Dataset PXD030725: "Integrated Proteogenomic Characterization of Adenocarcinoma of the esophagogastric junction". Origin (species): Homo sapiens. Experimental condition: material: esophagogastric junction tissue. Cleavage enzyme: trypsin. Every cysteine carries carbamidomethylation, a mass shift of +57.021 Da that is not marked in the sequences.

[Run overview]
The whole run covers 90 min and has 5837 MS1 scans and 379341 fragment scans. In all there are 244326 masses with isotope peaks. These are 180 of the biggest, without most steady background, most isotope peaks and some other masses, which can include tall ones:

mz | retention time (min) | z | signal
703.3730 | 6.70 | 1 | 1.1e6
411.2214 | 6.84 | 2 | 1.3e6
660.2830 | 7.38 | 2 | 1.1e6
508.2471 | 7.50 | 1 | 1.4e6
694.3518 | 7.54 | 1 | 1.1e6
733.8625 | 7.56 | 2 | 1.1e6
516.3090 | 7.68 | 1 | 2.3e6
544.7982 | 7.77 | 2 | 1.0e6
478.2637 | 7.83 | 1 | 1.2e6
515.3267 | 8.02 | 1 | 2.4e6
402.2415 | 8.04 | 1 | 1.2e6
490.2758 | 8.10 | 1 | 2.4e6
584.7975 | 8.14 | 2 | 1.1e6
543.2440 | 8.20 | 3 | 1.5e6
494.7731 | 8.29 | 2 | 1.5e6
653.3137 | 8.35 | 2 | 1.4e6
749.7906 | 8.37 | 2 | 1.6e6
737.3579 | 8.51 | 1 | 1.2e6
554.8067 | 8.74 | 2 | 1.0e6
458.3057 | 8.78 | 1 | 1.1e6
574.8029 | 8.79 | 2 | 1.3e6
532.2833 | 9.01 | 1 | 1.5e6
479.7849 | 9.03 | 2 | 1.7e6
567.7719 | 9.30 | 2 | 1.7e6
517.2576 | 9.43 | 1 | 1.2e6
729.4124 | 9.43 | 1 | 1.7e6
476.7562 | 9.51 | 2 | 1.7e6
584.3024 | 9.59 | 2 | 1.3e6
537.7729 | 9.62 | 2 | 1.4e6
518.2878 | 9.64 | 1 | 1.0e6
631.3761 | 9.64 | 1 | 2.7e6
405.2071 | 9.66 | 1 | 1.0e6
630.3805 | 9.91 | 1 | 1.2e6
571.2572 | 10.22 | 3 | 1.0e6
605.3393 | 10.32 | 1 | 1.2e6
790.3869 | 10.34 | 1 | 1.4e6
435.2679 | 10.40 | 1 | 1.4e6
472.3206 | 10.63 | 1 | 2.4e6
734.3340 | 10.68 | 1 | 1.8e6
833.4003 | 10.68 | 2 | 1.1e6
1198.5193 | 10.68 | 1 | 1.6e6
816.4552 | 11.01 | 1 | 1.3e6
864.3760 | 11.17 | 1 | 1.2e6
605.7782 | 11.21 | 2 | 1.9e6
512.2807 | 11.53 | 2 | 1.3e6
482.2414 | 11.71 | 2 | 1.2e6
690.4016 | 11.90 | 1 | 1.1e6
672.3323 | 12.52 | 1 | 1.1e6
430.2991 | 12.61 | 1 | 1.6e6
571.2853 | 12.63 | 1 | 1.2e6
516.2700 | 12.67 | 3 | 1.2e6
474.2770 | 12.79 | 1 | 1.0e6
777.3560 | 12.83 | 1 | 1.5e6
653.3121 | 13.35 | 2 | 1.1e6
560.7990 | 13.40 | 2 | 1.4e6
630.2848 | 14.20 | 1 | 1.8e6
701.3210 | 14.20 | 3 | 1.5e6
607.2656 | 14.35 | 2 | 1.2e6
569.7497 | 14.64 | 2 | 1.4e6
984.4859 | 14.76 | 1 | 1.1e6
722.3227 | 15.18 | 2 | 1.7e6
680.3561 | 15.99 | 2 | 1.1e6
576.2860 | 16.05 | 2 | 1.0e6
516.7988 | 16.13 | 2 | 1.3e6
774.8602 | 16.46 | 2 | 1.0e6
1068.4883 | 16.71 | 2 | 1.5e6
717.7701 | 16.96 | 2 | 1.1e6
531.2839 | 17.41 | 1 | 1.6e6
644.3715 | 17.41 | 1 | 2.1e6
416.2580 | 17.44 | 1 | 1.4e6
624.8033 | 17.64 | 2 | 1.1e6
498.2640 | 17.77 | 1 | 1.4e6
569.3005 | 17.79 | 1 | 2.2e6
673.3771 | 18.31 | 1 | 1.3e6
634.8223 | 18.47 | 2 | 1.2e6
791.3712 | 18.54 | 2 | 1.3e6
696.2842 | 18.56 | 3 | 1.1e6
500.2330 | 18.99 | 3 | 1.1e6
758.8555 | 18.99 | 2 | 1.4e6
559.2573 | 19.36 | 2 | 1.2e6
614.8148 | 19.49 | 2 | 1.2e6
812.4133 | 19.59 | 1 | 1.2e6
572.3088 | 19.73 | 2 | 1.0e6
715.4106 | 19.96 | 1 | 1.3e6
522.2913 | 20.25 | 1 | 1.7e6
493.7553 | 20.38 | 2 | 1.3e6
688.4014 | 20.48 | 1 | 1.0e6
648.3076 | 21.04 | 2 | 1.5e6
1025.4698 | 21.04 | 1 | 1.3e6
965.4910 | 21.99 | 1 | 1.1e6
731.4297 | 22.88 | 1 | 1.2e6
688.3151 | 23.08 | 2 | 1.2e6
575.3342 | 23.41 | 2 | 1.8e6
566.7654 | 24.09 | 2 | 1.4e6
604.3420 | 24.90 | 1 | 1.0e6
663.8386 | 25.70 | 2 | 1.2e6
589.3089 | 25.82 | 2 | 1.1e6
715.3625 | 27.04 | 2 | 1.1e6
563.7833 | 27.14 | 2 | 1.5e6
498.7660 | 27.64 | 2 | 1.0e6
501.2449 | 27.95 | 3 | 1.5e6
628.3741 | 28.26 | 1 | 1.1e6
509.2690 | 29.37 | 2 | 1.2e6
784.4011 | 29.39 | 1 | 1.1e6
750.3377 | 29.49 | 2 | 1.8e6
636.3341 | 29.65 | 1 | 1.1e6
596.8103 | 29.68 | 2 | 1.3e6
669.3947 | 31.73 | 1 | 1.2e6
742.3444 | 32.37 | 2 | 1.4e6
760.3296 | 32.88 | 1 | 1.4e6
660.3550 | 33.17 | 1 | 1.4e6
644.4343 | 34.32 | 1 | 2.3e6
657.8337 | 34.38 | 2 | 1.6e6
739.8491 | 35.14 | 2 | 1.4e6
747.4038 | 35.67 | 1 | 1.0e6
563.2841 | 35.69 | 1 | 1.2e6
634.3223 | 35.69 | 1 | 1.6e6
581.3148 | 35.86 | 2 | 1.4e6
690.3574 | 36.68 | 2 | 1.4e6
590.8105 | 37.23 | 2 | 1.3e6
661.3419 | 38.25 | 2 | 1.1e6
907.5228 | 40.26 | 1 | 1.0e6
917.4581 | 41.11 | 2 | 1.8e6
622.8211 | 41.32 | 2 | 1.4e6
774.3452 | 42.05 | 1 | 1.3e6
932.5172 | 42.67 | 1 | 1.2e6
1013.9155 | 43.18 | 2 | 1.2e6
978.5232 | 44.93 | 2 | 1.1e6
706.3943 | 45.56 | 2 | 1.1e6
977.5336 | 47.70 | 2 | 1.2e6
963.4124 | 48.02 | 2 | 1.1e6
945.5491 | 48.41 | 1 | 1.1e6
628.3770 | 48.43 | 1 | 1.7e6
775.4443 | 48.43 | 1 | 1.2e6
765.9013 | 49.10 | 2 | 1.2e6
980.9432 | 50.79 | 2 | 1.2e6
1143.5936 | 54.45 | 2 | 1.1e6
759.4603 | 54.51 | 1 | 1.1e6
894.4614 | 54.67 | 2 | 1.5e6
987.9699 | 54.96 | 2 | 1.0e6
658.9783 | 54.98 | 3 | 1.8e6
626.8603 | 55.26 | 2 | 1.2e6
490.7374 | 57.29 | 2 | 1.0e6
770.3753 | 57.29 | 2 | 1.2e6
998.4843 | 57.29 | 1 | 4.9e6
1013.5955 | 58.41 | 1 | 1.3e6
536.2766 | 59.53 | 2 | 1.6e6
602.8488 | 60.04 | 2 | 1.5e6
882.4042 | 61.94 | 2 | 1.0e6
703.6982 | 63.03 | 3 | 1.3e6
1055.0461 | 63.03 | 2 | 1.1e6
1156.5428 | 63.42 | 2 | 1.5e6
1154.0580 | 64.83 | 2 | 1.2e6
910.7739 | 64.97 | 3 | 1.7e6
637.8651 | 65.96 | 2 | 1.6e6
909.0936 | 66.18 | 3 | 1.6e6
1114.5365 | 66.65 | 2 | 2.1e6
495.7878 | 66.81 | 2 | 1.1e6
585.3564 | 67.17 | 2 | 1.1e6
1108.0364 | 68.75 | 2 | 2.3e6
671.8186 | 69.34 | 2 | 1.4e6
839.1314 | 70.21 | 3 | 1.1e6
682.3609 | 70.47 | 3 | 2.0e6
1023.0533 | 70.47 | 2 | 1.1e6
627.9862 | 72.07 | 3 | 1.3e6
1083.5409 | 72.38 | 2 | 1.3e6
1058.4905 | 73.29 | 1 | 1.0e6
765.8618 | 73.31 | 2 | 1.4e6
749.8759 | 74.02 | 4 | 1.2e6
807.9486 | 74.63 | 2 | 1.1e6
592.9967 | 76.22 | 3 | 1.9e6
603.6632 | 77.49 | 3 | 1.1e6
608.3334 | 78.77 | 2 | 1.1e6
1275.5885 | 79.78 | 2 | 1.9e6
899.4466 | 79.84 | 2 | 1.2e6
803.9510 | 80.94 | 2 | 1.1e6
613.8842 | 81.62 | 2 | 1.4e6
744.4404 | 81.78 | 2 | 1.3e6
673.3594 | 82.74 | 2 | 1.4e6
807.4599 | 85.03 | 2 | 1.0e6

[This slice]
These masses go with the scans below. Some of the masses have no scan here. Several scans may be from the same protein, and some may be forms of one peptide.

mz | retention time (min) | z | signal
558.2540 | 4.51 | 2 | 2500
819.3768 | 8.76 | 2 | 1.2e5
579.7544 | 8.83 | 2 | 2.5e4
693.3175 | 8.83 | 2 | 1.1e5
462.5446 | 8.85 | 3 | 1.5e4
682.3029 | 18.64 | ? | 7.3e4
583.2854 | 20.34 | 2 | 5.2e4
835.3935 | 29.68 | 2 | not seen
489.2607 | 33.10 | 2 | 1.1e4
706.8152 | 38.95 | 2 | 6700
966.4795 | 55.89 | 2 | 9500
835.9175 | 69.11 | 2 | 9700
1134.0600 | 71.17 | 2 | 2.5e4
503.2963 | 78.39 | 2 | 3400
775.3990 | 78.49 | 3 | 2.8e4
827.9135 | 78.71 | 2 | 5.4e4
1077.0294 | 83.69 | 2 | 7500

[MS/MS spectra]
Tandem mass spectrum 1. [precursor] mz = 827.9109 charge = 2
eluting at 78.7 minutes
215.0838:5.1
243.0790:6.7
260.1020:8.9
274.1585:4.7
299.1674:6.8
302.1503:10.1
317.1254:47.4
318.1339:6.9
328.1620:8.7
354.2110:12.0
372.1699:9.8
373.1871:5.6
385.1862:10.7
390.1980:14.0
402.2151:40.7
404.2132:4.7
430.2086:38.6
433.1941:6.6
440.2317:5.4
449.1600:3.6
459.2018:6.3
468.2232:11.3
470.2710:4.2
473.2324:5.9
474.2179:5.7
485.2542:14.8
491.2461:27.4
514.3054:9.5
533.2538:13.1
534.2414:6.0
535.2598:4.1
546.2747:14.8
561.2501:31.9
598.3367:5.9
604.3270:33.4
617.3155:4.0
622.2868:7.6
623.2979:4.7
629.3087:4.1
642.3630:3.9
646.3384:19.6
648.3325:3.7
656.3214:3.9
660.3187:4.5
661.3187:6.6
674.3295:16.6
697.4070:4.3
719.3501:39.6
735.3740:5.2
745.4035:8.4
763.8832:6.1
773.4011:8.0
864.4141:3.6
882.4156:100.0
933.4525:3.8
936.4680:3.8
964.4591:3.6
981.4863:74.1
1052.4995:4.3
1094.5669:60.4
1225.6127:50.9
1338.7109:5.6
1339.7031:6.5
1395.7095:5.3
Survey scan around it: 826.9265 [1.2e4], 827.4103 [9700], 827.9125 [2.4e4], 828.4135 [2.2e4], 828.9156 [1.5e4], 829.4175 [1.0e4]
Likeliest peptide: GAMGIMLVYDITNEK [firm]
Protein: Ras-related protein Rab-8B (RAB8B, Q92930) (or a close relative)
Ions assigned: 260.1020 b3, 302.1503 int. MGI, 317.1254 b4, 373.1871 int. AMGI, 390.1980 y3, 402.2151 a5, 430.2086 b5, 433.1941 y7-17(2+), 473.2324 y4-18, 474.2179 y4-17, 491.2461 y4, 533.2538 a6, 561.2501 b6, 604.3270 y5, 646.3384 a7, 656.3214 b7-18, 674.3295 b7, 719.3501 y6, 745.4035 a8, 763.8832 y13(2+), 773.4011 b8, 864.4141 y7-18, 882.4156 y7, 936.4680 b9, 964.4591 y8-17, 981.4863 y8, 1094.5669 y9, 1225.6127 y10, 1338.7109 y11, 1339.7031 y11 M+1, 1395.7095 y12

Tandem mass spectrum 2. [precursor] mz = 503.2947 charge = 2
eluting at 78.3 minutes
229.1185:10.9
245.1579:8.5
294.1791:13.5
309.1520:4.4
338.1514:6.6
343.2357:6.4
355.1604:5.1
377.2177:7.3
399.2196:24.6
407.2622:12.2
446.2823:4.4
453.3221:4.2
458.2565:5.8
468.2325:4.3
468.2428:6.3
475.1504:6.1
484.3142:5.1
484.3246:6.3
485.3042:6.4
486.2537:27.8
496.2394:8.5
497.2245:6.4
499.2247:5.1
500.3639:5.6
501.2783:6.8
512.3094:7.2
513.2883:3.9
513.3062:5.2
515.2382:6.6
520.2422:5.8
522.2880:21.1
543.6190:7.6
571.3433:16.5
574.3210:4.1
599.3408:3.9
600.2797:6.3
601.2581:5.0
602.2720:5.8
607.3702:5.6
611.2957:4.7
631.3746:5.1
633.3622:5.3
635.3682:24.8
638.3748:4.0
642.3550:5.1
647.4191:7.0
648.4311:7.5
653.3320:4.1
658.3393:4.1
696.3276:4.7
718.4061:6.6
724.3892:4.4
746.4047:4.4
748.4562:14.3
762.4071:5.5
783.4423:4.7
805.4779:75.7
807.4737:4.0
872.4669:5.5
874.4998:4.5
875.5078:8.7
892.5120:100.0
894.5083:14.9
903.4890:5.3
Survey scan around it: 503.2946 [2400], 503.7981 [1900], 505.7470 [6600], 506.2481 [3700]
Likeliest peptide: SIGILN(deam)IFK [firm]
Protein: Maestro heat-like repeat-containing protein family member 1 (MROH1, Q8NDA8)
Ions assigned: 294.1791 y2, 399.2196 int. GILN(deam), 407.2622 y3, 484.3142 b5, 522.2880 y4, 571.3433 a6, 599.3408 b6, 635.3682 y5, 748.4562 y6, 805.4779 y7

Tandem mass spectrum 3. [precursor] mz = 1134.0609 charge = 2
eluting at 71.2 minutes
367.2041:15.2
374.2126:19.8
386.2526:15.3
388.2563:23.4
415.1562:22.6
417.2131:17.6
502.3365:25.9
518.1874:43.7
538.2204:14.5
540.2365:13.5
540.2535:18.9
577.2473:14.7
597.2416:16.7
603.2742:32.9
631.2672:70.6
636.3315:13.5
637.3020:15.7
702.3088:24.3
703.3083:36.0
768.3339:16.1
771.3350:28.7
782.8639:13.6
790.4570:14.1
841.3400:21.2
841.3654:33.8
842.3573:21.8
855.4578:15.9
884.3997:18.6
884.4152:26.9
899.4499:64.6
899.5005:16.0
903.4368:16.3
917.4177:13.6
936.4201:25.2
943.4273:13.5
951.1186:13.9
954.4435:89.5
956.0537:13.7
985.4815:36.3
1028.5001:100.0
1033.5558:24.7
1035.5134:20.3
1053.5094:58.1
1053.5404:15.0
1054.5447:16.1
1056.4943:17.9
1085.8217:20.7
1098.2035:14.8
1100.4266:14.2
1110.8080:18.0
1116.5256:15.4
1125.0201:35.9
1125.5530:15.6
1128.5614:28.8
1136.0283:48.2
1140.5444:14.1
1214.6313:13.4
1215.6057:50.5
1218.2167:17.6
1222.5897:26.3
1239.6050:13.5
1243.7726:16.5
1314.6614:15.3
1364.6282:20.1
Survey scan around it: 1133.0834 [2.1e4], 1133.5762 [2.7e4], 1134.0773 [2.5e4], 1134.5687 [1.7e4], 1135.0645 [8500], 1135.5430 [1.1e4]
Likeliest peptide: AMLTCTYLVSVEPALDEQAR [good]
Protein: Maestro heat-like repeat-containing protein family member 1 (MROH1, Q8NDA8)
Ions assigned: 374.2126 y3, 417.2131 b4, 577.2473 b5, 841.3654 b7, 899.4499 y8, 936.4201 b8-18, 954.4435 b8, 1028.5001 y9, 1035.5134 b9-18, 1053.5094 b9, 1125.5530 p-17(2+), 1140.5444 b10, 1239.6050 b11

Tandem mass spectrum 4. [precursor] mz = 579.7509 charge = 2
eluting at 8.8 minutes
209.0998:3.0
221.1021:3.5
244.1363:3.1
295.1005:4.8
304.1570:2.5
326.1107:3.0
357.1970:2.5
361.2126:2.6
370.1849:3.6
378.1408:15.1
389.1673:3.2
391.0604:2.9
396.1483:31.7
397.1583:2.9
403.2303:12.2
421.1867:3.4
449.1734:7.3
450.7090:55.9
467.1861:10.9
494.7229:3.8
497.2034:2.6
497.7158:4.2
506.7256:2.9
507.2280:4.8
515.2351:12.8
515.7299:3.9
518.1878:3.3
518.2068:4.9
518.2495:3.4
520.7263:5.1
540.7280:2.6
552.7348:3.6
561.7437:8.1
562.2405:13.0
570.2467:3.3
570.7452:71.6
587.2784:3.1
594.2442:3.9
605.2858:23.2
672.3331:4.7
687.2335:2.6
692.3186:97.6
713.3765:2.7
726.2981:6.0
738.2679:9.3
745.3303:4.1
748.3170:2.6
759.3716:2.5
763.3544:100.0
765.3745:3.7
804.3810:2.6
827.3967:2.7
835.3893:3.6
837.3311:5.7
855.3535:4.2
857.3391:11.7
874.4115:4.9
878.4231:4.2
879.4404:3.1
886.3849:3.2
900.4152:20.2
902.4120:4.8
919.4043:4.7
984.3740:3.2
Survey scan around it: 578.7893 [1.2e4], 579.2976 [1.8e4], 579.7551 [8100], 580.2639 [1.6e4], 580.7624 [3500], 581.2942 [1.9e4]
Likeliest peptide: EEHASSDVER [firm]
Protein: Ras-related protein Rab-8B (RAB8B, Q92930)
Ions assigned: 304.1570 y2, 378.1408 b3-18, 389.1673 int. SSDV, 396.1483 b3, 403.2303 y3, 449.1734 b4-18, 450.7090 y8(2+), 467.1861 b4, 506.7256 y9-17(2+), 515.2351 y9(2+), 518.2495 y4, 570.7452 p-18(2+), 587.2784 y5-18, 605.2858 y5, 692.3186 y6, 738.2679 b7-18, 745.3303 y7-18, 763.3544 y7, 837.3311 b8-18, 855.3535 b8, 900.4152 y8, 984.3740 b9

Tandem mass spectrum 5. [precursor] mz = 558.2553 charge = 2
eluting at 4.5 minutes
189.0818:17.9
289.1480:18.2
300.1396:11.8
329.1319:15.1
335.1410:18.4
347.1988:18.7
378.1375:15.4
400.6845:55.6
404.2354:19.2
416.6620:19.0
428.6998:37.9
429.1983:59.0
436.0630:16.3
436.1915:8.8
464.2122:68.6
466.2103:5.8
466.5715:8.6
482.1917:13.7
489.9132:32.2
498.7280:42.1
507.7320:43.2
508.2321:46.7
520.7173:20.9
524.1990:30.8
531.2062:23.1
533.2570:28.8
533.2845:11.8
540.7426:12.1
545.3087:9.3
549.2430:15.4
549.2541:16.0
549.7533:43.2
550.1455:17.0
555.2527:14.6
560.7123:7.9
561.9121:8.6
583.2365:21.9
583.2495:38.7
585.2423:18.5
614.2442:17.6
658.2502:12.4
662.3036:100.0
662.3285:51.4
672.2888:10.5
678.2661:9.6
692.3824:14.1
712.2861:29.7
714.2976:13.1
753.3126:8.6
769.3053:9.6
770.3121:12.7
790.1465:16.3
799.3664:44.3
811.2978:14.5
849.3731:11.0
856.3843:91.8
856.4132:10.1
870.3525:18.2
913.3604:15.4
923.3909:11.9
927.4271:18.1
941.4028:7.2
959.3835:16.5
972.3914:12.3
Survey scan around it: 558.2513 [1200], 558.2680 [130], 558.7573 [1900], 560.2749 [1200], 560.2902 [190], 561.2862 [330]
Likeliest peptide: TSAGHEEGATR [firm]
Protein: Maestro heat-like repeat-containing protein family member 1 (MROH1, Q8NDA8)
Ions assigned: 347.1988 y3, 428.6998 y8(2+), 436.1915 b5-18, 464.2122 y9(2+), 498.7280 y10-18(2+), 507.7320 y10(2+), 508.2321 y10(2+) M+1, 549.2541 p-18(2+), 549.7533 p-17(2+), 555.2527 a6, 583.2495 b6, 662.3036 y6, 712.2861 b7, 769.3053 b8, 799.3664 y7, 856.3843 y8, 923.3909 b10-18, 927.4271 y9, 941.4028 b10

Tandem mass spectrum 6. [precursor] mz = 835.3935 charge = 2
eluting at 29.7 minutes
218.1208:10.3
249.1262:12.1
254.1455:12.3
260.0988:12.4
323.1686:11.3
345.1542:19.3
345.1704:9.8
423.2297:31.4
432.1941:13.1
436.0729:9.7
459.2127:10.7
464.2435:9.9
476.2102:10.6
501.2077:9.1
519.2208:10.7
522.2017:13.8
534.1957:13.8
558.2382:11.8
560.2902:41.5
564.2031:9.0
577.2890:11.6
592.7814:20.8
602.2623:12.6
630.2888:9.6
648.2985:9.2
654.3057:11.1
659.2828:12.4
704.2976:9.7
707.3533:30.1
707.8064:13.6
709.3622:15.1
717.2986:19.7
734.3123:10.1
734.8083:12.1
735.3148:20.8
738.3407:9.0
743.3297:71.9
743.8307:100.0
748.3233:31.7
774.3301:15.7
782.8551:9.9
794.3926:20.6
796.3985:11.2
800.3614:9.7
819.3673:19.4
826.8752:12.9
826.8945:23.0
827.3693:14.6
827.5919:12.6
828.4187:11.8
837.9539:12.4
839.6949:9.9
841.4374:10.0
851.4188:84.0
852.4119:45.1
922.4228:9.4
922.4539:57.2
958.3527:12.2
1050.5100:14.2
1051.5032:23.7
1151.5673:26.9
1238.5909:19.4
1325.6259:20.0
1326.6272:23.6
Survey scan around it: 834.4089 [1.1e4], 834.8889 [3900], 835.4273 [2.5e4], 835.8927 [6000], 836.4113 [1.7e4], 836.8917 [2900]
Likeliest peptide: AICSSTQAGSFHFTR [firm]
Protein: Maestro heat-like repeat-containing protein family member 1 (MROH1, Q8NDA8)
Ions assigned: 345.1542 b3, 423.2297 y3, 432.1941 b4, 501.2077 b5-18, 519.2208 b5, 560.2902 y4, 602.2623 b6-18, 654.3057 y12-18(2+), 707.3533 y5, 734.3123 y13-18(2+), 734.8083 y13-17(2+), 735.3148 y13-17(2+) M+1, 743.3297 y13(2+), 743.8307 y13(2+) M+1, 748.3233 b7, 794.3926 y6, 819.3673 b8, 826.8752 p-17(2+), 827.3693 p-17(2+) M+1, 851.4188 y7, 922.4539 y8, 1050.5100 y9, 1151.5673 y10, 1238.5909 y11, 1325.6259 y12, 1326.6272 y12 M+1

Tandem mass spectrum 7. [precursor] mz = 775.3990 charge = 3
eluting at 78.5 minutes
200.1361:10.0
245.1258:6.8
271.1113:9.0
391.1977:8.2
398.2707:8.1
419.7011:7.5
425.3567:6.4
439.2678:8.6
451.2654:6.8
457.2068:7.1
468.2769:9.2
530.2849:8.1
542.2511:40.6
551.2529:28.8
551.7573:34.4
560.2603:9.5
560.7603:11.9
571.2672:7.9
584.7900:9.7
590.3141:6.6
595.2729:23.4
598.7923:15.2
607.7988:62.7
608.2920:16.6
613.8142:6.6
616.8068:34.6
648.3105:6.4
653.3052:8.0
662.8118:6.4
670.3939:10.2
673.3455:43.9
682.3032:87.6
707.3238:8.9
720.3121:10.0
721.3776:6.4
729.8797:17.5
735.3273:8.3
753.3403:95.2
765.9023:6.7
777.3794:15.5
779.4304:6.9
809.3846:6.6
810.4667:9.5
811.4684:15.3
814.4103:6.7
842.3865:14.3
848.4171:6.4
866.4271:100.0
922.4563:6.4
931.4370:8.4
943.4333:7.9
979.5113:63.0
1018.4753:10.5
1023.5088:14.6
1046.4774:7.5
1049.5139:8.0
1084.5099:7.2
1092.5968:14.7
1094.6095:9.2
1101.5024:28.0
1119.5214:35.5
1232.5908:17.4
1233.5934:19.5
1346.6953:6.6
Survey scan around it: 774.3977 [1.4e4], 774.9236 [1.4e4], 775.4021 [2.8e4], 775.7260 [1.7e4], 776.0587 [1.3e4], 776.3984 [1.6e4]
Likeliest peptide: ASELDKDTASTIILLASSEMTK [good]
Protein: Maestro heat-like repeat-containing protein family member 1 (MROH1, Q8NDA8)
Ions assigned: 551.2529 b11-18(2+), 551.7573 b11-17(2+), 560.2603 b11(2+), 560.7603 b11(2+) M+1, 595.2729 y5, 607.7988 b12-18(2+), 608.2920 b12-17(2+), 616.8068 b12(2+), 673.3455 b13(2+), 682.3032 y6, 721.3776 b14-17(2+), 729.8797 b14(2+), 735.3273 y7-18, 753.3403 y7, 842.3865 b8-18, 848.4171 y8-18, 866.4271 y8, 931.4370 b9, 979.5113 y9, 1018.4753 b10, 1092.5968 y10, 1101.5024 b11-18, 1119.5214 b11, 1232.5908 b12, 1233.5934 b12 M+1

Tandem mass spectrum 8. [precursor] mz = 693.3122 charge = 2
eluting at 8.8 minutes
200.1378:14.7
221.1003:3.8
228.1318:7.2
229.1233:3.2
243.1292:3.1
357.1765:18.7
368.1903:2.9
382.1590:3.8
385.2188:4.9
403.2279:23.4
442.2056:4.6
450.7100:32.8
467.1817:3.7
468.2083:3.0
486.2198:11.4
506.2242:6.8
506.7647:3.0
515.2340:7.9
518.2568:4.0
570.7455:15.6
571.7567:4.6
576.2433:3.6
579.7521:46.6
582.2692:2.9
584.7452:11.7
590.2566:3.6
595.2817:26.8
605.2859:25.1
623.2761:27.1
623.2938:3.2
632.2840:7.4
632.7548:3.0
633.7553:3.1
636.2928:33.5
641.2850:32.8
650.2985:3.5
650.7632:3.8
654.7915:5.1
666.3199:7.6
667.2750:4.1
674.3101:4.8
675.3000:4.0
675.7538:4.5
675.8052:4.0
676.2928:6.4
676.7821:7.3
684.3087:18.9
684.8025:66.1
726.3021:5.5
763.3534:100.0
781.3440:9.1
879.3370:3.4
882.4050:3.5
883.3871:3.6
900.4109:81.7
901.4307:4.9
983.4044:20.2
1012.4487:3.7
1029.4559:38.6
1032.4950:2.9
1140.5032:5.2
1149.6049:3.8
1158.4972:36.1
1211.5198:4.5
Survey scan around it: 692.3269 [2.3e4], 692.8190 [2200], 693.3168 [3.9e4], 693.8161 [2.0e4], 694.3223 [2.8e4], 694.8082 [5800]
Against scan 4, this peptide measures about 227.12 Da heavier. The two peak together, so the shorter may have broken off the longer in the ion source. Recurring here: scan 4's y3, y4, y5, y7, y8, y8(2+) and y9(2+). Moved by the same mass: that scan's b3 to 623.2761 (b5 here), b9 to 1211.5198 (b11 here).
Likeliest peptide: NIEEHASSDVER [firm]
Protein: Ras-related protein Rab-8B (RAB8B, Q92930)
Ions assigned: 200.1378 a2, 228.1318 b2, 357.1765 b3, 385.2188 y3-18, 403.2279 y3, 450.7100 y8(2+), 468.2083 b4-18, 486.2198 b4, 506.2242 y9-18(2+), 515.2340 y9(2+), 518.2568 y4, 570.7455 y10-18(2+), 579.7521 y10(2+), 595.2817 a5, 605.2859 y5, 623.2761 b5, 636.2928 y11(2+), 674.3101 y6-18, 675.3000 y6-17, 684.3087 p-18(2+), 684.8025 p-17(2+), 763.3534 y7, 781.3440 b7, 882.4050 y8-18, 883.3871 y8-17, 900.4109 y8, 983.4044 b9, 1029.4559 y9, 1158.4972 y10, 1211.5198 b11

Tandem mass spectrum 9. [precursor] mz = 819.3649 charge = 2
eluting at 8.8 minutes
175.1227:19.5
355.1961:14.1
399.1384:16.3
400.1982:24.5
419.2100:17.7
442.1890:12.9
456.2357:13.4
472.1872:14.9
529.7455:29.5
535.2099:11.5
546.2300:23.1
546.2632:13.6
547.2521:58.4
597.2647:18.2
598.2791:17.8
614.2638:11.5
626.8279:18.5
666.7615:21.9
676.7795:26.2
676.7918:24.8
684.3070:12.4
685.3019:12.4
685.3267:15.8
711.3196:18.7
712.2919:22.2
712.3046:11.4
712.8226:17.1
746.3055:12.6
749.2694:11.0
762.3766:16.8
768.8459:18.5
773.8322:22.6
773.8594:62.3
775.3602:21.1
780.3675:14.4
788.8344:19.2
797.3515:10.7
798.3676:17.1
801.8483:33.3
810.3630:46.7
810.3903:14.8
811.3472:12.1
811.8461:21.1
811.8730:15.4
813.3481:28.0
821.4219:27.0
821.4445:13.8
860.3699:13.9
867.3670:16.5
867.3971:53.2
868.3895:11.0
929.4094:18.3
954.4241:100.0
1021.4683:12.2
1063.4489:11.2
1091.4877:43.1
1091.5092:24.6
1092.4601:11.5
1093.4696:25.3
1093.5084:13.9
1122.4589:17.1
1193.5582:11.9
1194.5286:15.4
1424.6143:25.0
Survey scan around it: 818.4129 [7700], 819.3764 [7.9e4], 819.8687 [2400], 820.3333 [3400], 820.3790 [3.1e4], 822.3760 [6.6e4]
Likeliest peptide: TLACTHSSAYENQR [firm]
Protein: Maestro heat-like repeat-containing protein family member 1 (MROH1, Q8NDA8)
Ions assigned: 400.1982 y3-17, 546.2632 y4, 547.2521 b5, 676.7918 y11(2+), 684.3070 b6, 712.3046 y12(2+), 768.8459 y13(2+), 780.3675 y6, 810.3630 p-18(2+), 867.3971 y7, 929.4094 b9, 954.4241 y8, 1091.4877 y9, 1092.4601 b10

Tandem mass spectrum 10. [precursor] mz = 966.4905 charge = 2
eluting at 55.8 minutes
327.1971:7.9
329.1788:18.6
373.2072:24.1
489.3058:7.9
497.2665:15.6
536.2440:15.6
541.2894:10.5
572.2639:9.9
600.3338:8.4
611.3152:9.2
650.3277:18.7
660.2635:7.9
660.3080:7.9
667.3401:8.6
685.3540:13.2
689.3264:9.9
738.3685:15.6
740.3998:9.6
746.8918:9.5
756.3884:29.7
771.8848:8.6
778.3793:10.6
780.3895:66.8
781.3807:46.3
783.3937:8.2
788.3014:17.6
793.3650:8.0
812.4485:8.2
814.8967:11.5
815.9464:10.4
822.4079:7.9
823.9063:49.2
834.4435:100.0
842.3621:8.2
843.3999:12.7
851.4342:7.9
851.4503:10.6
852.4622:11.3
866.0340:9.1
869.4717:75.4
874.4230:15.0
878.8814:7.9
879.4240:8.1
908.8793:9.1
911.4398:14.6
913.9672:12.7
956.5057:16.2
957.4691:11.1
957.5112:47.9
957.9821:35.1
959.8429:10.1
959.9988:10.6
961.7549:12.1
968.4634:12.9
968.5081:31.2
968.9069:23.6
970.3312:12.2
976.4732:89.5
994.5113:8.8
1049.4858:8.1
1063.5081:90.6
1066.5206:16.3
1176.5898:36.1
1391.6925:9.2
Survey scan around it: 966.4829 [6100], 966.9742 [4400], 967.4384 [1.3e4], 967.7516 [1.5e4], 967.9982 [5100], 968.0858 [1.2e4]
Likeliest peptide: none found

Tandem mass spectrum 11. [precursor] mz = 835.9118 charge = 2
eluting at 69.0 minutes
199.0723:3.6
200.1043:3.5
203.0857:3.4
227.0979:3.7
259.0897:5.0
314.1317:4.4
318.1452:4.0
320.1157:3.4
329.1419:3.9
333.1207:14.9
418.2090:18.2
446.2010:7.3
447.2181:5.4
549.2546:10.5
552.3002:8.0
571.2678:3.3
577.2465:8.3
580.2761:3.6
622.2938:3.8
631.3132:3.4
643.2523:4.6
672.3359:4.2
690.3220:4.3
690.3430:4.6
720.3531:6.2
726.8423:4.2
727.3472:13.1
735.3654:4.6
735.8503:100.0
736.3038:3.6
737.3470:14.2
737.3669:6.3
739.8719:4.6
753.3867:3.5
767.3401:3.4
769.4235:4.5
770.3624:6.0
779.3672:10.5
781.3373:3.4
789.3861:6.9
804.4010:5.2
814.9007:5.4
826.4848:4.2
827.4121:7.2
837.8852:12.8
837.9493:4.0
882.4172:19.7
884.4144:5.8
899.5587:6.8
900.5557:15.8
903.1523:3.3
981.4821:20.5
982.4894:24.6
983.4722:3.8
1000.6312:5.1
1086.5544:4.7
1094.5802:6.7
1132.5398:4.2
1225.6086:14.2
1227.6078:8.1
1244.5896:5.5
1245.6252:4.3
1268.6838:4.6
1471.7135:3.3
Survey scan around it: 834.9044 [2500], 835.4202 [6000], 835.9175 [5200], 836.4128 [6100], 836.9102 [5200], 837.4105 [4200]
Against scan 1, this peptide measures about 16.00 Da heavier. Recurring here: that scan's y7, y8, y9 and y10. Moved by the same mass: that scan's b4 to 333.1207, b5 to 446.2010, b6 to 577.2465, b7 to 690.3220, b8 to 789.3861.
Likeliest peptide: GAM(ox)GIMLVYDITNEK [good]
Protein: Ras-related protein Rab-8B (RAB8B, Q92930) (or a close relative)
Ions assigned: 318.1452 int. M(ox)GI, 333.1207 b4, 418.2090 a5, 446.2010 b5, 577.2465 b6, 690.3220 b7, 789.3861 b8, 827.4121 p-17(2+), 882.4172 y7, 981.4821 y8, 982.4894 y8 M+1, 1094.5802 y9, 1225.6086 y10

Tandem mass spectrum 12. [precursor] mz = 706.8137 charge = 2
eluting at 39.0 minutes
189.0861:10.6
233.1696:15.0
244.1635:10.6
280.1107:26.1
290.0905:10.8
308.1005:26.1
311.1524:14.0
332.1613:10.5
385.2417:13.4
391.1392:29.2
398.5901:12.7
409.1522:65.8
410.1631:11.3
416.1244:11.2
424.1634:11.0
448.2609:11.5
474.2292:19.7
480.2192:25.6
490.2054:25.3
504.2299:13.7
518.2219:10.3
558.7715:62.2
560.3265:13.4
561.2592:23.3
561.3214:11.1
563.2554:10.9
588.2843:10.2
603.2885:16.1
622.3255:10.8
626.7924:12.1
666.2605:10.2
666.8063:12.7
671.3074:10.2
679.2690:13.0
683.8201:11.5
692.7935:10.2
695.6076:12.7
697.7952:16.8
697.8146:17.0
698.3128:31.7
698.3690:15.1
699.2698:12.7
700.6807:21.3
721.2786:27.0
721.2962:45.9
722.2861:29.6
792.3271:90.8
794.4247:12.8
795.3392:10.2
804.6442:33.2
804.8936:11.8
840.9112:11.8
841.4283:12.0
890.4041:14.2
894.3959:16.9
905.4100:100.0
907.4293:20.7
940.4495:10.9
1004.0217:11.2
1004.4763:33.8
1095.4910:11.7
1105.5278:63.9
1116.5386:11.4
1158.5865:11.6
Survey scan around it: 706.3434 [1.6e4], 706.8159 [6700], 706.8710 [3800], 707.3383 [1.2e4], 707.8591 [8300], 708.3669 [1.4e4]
Likeliest peptide: CFTVLACSSPDR [firm]
Protein: Maestro heat-like repeat-containing protein family member 1 (MROH1, Q8NDA8)
Ions assigned: 280.1107 a2, 290.0905 b2-18, 308.1005 b2, 385.2417 int. TVLA, 391.1392 b3-18, 409.1522 b3, 474.2292 y4, 490.2054 b4-18, 561.2592 y5, 603.2885 b5-18, 626.7924 y11(2+), 697.8146 p-18(2+), 721.2962 y6, 792.3271 y7, 905.4100 y8, 1004.4763 y9, 1105.5278 y10

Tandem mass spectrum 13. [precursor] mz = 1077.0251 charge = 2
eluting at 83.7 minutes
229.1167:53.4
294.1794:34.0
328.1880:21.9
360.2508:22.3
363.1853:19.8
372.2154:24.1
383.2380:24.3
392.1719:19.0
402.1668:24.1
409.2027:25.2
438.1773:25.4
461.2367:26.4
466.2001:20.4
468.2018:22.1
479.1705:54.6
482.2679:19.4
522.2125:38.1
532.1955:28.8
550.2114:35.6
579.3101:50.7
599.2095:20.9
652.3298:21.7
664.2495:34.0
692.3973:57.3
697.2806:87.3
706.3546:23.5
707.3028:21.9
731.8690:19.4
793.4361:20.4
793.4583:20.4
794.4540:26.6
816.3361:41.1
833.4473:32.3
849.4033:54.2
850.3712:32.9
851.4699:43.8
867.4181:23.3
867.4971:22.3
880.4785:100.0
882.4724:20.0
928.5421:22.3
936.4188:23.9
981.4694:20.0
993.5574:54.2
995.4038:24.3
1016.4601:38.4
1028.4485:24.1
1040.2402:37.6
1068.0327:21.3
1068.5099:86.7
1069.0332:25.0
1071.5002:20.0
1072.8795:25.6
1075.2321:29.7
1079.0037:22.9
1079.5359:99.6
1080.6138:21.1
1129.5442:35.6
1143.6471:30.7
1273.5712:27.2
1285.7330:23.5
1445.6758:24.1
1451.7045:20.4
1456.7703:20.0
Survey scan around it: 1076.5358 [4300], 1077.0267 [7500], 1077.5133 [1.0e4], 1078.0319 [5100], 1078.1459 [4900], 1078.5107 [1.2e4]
Likeliest peptide: FSEDAFNTTFISTIGIDFK [firm]
Protein: Ras-related protein Rab-8B (RAB8B, Q92930)
Ions assigned: 294.1794 y2, 409.2027 y3, 479.1705 b4, 532.1955 b5-18, 550.2114 b5, 579.3101 y5, 692.3973 y6, 697.2806 b6, 793.4361 y7, 880.4785 y8, 993.5574 y9, 995.4038 b9-18, 1068.0327 p-18(2+), 1068.5099 p-17(2+), 1273.5712 b11, 1456.7703 y13

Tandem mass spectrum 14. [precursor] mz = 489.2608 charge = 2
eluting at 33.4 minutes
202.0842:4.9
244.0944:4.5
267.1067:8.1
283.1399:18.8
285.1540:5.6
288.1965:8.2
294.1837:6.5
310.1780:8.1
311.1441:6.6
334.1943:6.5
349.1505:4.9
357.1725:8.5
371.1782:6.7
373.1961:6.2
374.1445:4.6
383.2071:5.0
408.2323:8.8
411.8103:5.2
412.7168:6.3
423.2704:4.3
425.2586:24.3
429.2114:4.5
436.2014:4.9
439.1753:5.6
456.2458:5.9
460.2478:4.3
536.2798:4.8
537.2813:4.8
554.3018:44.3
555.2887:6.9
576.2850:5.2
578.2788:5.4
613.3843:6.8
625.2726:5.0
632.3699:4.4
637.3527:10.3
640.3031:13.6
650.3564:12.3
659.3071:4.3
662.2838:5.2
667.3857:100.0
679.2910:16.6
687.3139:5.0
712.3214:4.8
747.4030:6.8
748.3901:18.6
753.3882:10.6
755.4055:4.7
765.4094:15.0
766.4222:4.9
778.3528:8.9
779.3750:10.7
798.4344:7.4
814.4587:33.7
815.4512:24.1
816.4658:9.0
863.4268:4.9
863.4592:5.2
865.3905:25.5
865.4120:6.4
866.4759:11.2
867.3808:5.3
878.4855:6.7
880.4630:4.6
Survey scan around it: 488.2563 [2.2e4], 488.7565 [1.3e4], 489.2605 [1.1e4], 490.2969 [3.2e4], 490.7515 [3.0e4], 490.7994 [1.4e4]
Likeliest peptide: YFLEHLR [good]
Protein: Maestro heat-like repeat-containing protein family member 1 (MROH1, Q8NDA8)
Ions assigned: 283.1399 a2, 311.1441 b2, 334.1943 y5(2+), 408.2323 y3-17, 425.2586 y3, 537.2813 y4-17, 554.3018 y4, 650.3564 y5-17, 667.3857 y5, 814.4587 y6

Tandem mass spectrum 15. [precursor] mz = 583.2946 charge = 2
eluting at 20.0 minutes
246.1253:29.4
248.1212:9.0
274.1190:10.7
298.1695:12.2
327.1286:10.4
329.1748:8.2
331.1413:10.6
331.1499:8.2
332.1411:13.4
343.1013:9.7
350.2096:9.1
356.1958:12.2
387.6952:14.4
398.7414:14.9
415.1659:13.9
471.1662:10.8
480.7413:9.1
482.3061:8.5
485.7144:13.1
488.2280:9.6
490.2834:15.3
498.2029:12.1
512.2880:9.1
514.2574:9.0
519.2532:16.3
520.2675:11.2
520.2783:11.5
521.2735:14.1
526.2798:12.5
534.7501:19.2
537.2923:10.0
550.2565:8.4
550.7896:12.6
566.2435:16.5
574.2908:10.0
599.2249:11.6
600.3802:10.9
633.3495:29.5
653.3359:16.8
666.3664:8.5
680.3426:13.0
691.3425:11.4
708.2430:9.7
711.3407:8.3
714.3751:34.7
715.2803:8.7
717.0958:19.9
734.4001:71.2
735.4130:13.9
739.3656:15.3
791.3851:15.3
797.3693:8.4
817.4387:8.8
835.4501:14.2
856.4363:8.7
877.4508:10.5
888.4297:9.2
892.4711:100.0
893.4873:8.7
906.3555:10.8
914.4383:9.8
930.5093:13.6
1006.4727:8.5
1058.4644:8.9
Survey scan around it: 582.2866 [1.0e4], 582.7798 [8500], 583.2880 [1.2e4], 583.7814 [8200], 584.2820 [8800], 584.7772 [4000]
Likeliest peptide: CIGTTLGAASSK [good]
Protein: Maestro heat-like repeat-containing protein family member 1 (MROH1, Q8NDA8)
Ions assigned: 246.1253 a2, 274.1190 b2, 331.1413 b3, 520.2675 y6, 574.2908 p-18(2+), 633.3495 y7, 734.4001 y8, 817.4387 y9-18, 835.4501 y9, 892.4711 y10, 914.4383 b10-18

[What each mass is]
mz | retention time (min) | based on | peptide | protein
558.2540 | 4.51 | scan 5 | TSAGHEEGATR | MROH1
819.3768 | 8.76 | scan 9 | TLACTHSSAYENQR | MROH1
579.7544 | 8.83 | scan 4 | EEHASSDVER | RAB8B
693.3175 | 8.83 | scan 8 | NIEEHASSDVER | RAB8B
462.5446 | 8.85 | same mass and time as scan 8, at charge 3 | NIEEHASSDVER | RAB8B
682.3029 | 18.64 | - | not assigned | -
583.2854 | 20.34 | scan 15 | CIGTTLGAASSK | MROH1
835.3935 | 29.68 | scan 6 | AICSSTQAGSFHFTR | MROH1
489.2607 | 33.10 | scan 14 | YFLEHLR | MROH1
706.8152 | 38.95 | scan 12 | CFTVLACSSPDR | MROH1
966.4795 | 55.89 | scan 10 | not assigned | -
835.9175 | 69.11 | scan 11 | GAM(ox)GIMLVYDITNEK | RAB8B (or a close relative)
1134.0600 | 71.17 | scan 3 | AMLTCTYLVSVEPALDEQAR | MROH1
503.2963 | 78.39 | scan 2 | SIGILN(deam)IFK | MROH1
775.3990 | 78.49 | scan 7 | ASELDKDTASTIILLASSEMTK | MROH1
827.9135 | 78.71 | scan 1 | GAMGIMLVYDITNEK | RAB8B (or a close relative)
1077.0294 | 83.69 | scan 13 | FSEDAFNTTFISTIGIDFK | RAB8B

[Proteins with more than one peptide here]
- Scans 1, 4, 8, 11 and 13: 4 peptides of Ras-related protein Rab-8B (RAB8B, Q92930). These scans cover residues 28-46, 80-94 and 105-116 of its 207 residues. 1 of the peptides could also come from a close relative.
- Scans 2, 3, 5, 6, 7, 9, 12, 14 and 15: 9 peptides of Maestro heat-like repeat-containing protein family member 1 (MROH1, Q8NDA8). These scans cover residues 77-98, 338-349, 651-662, 718-726, 802-816, 844-863, 949-955, 1297-1307 and 1326-1339 of its 1641 residues.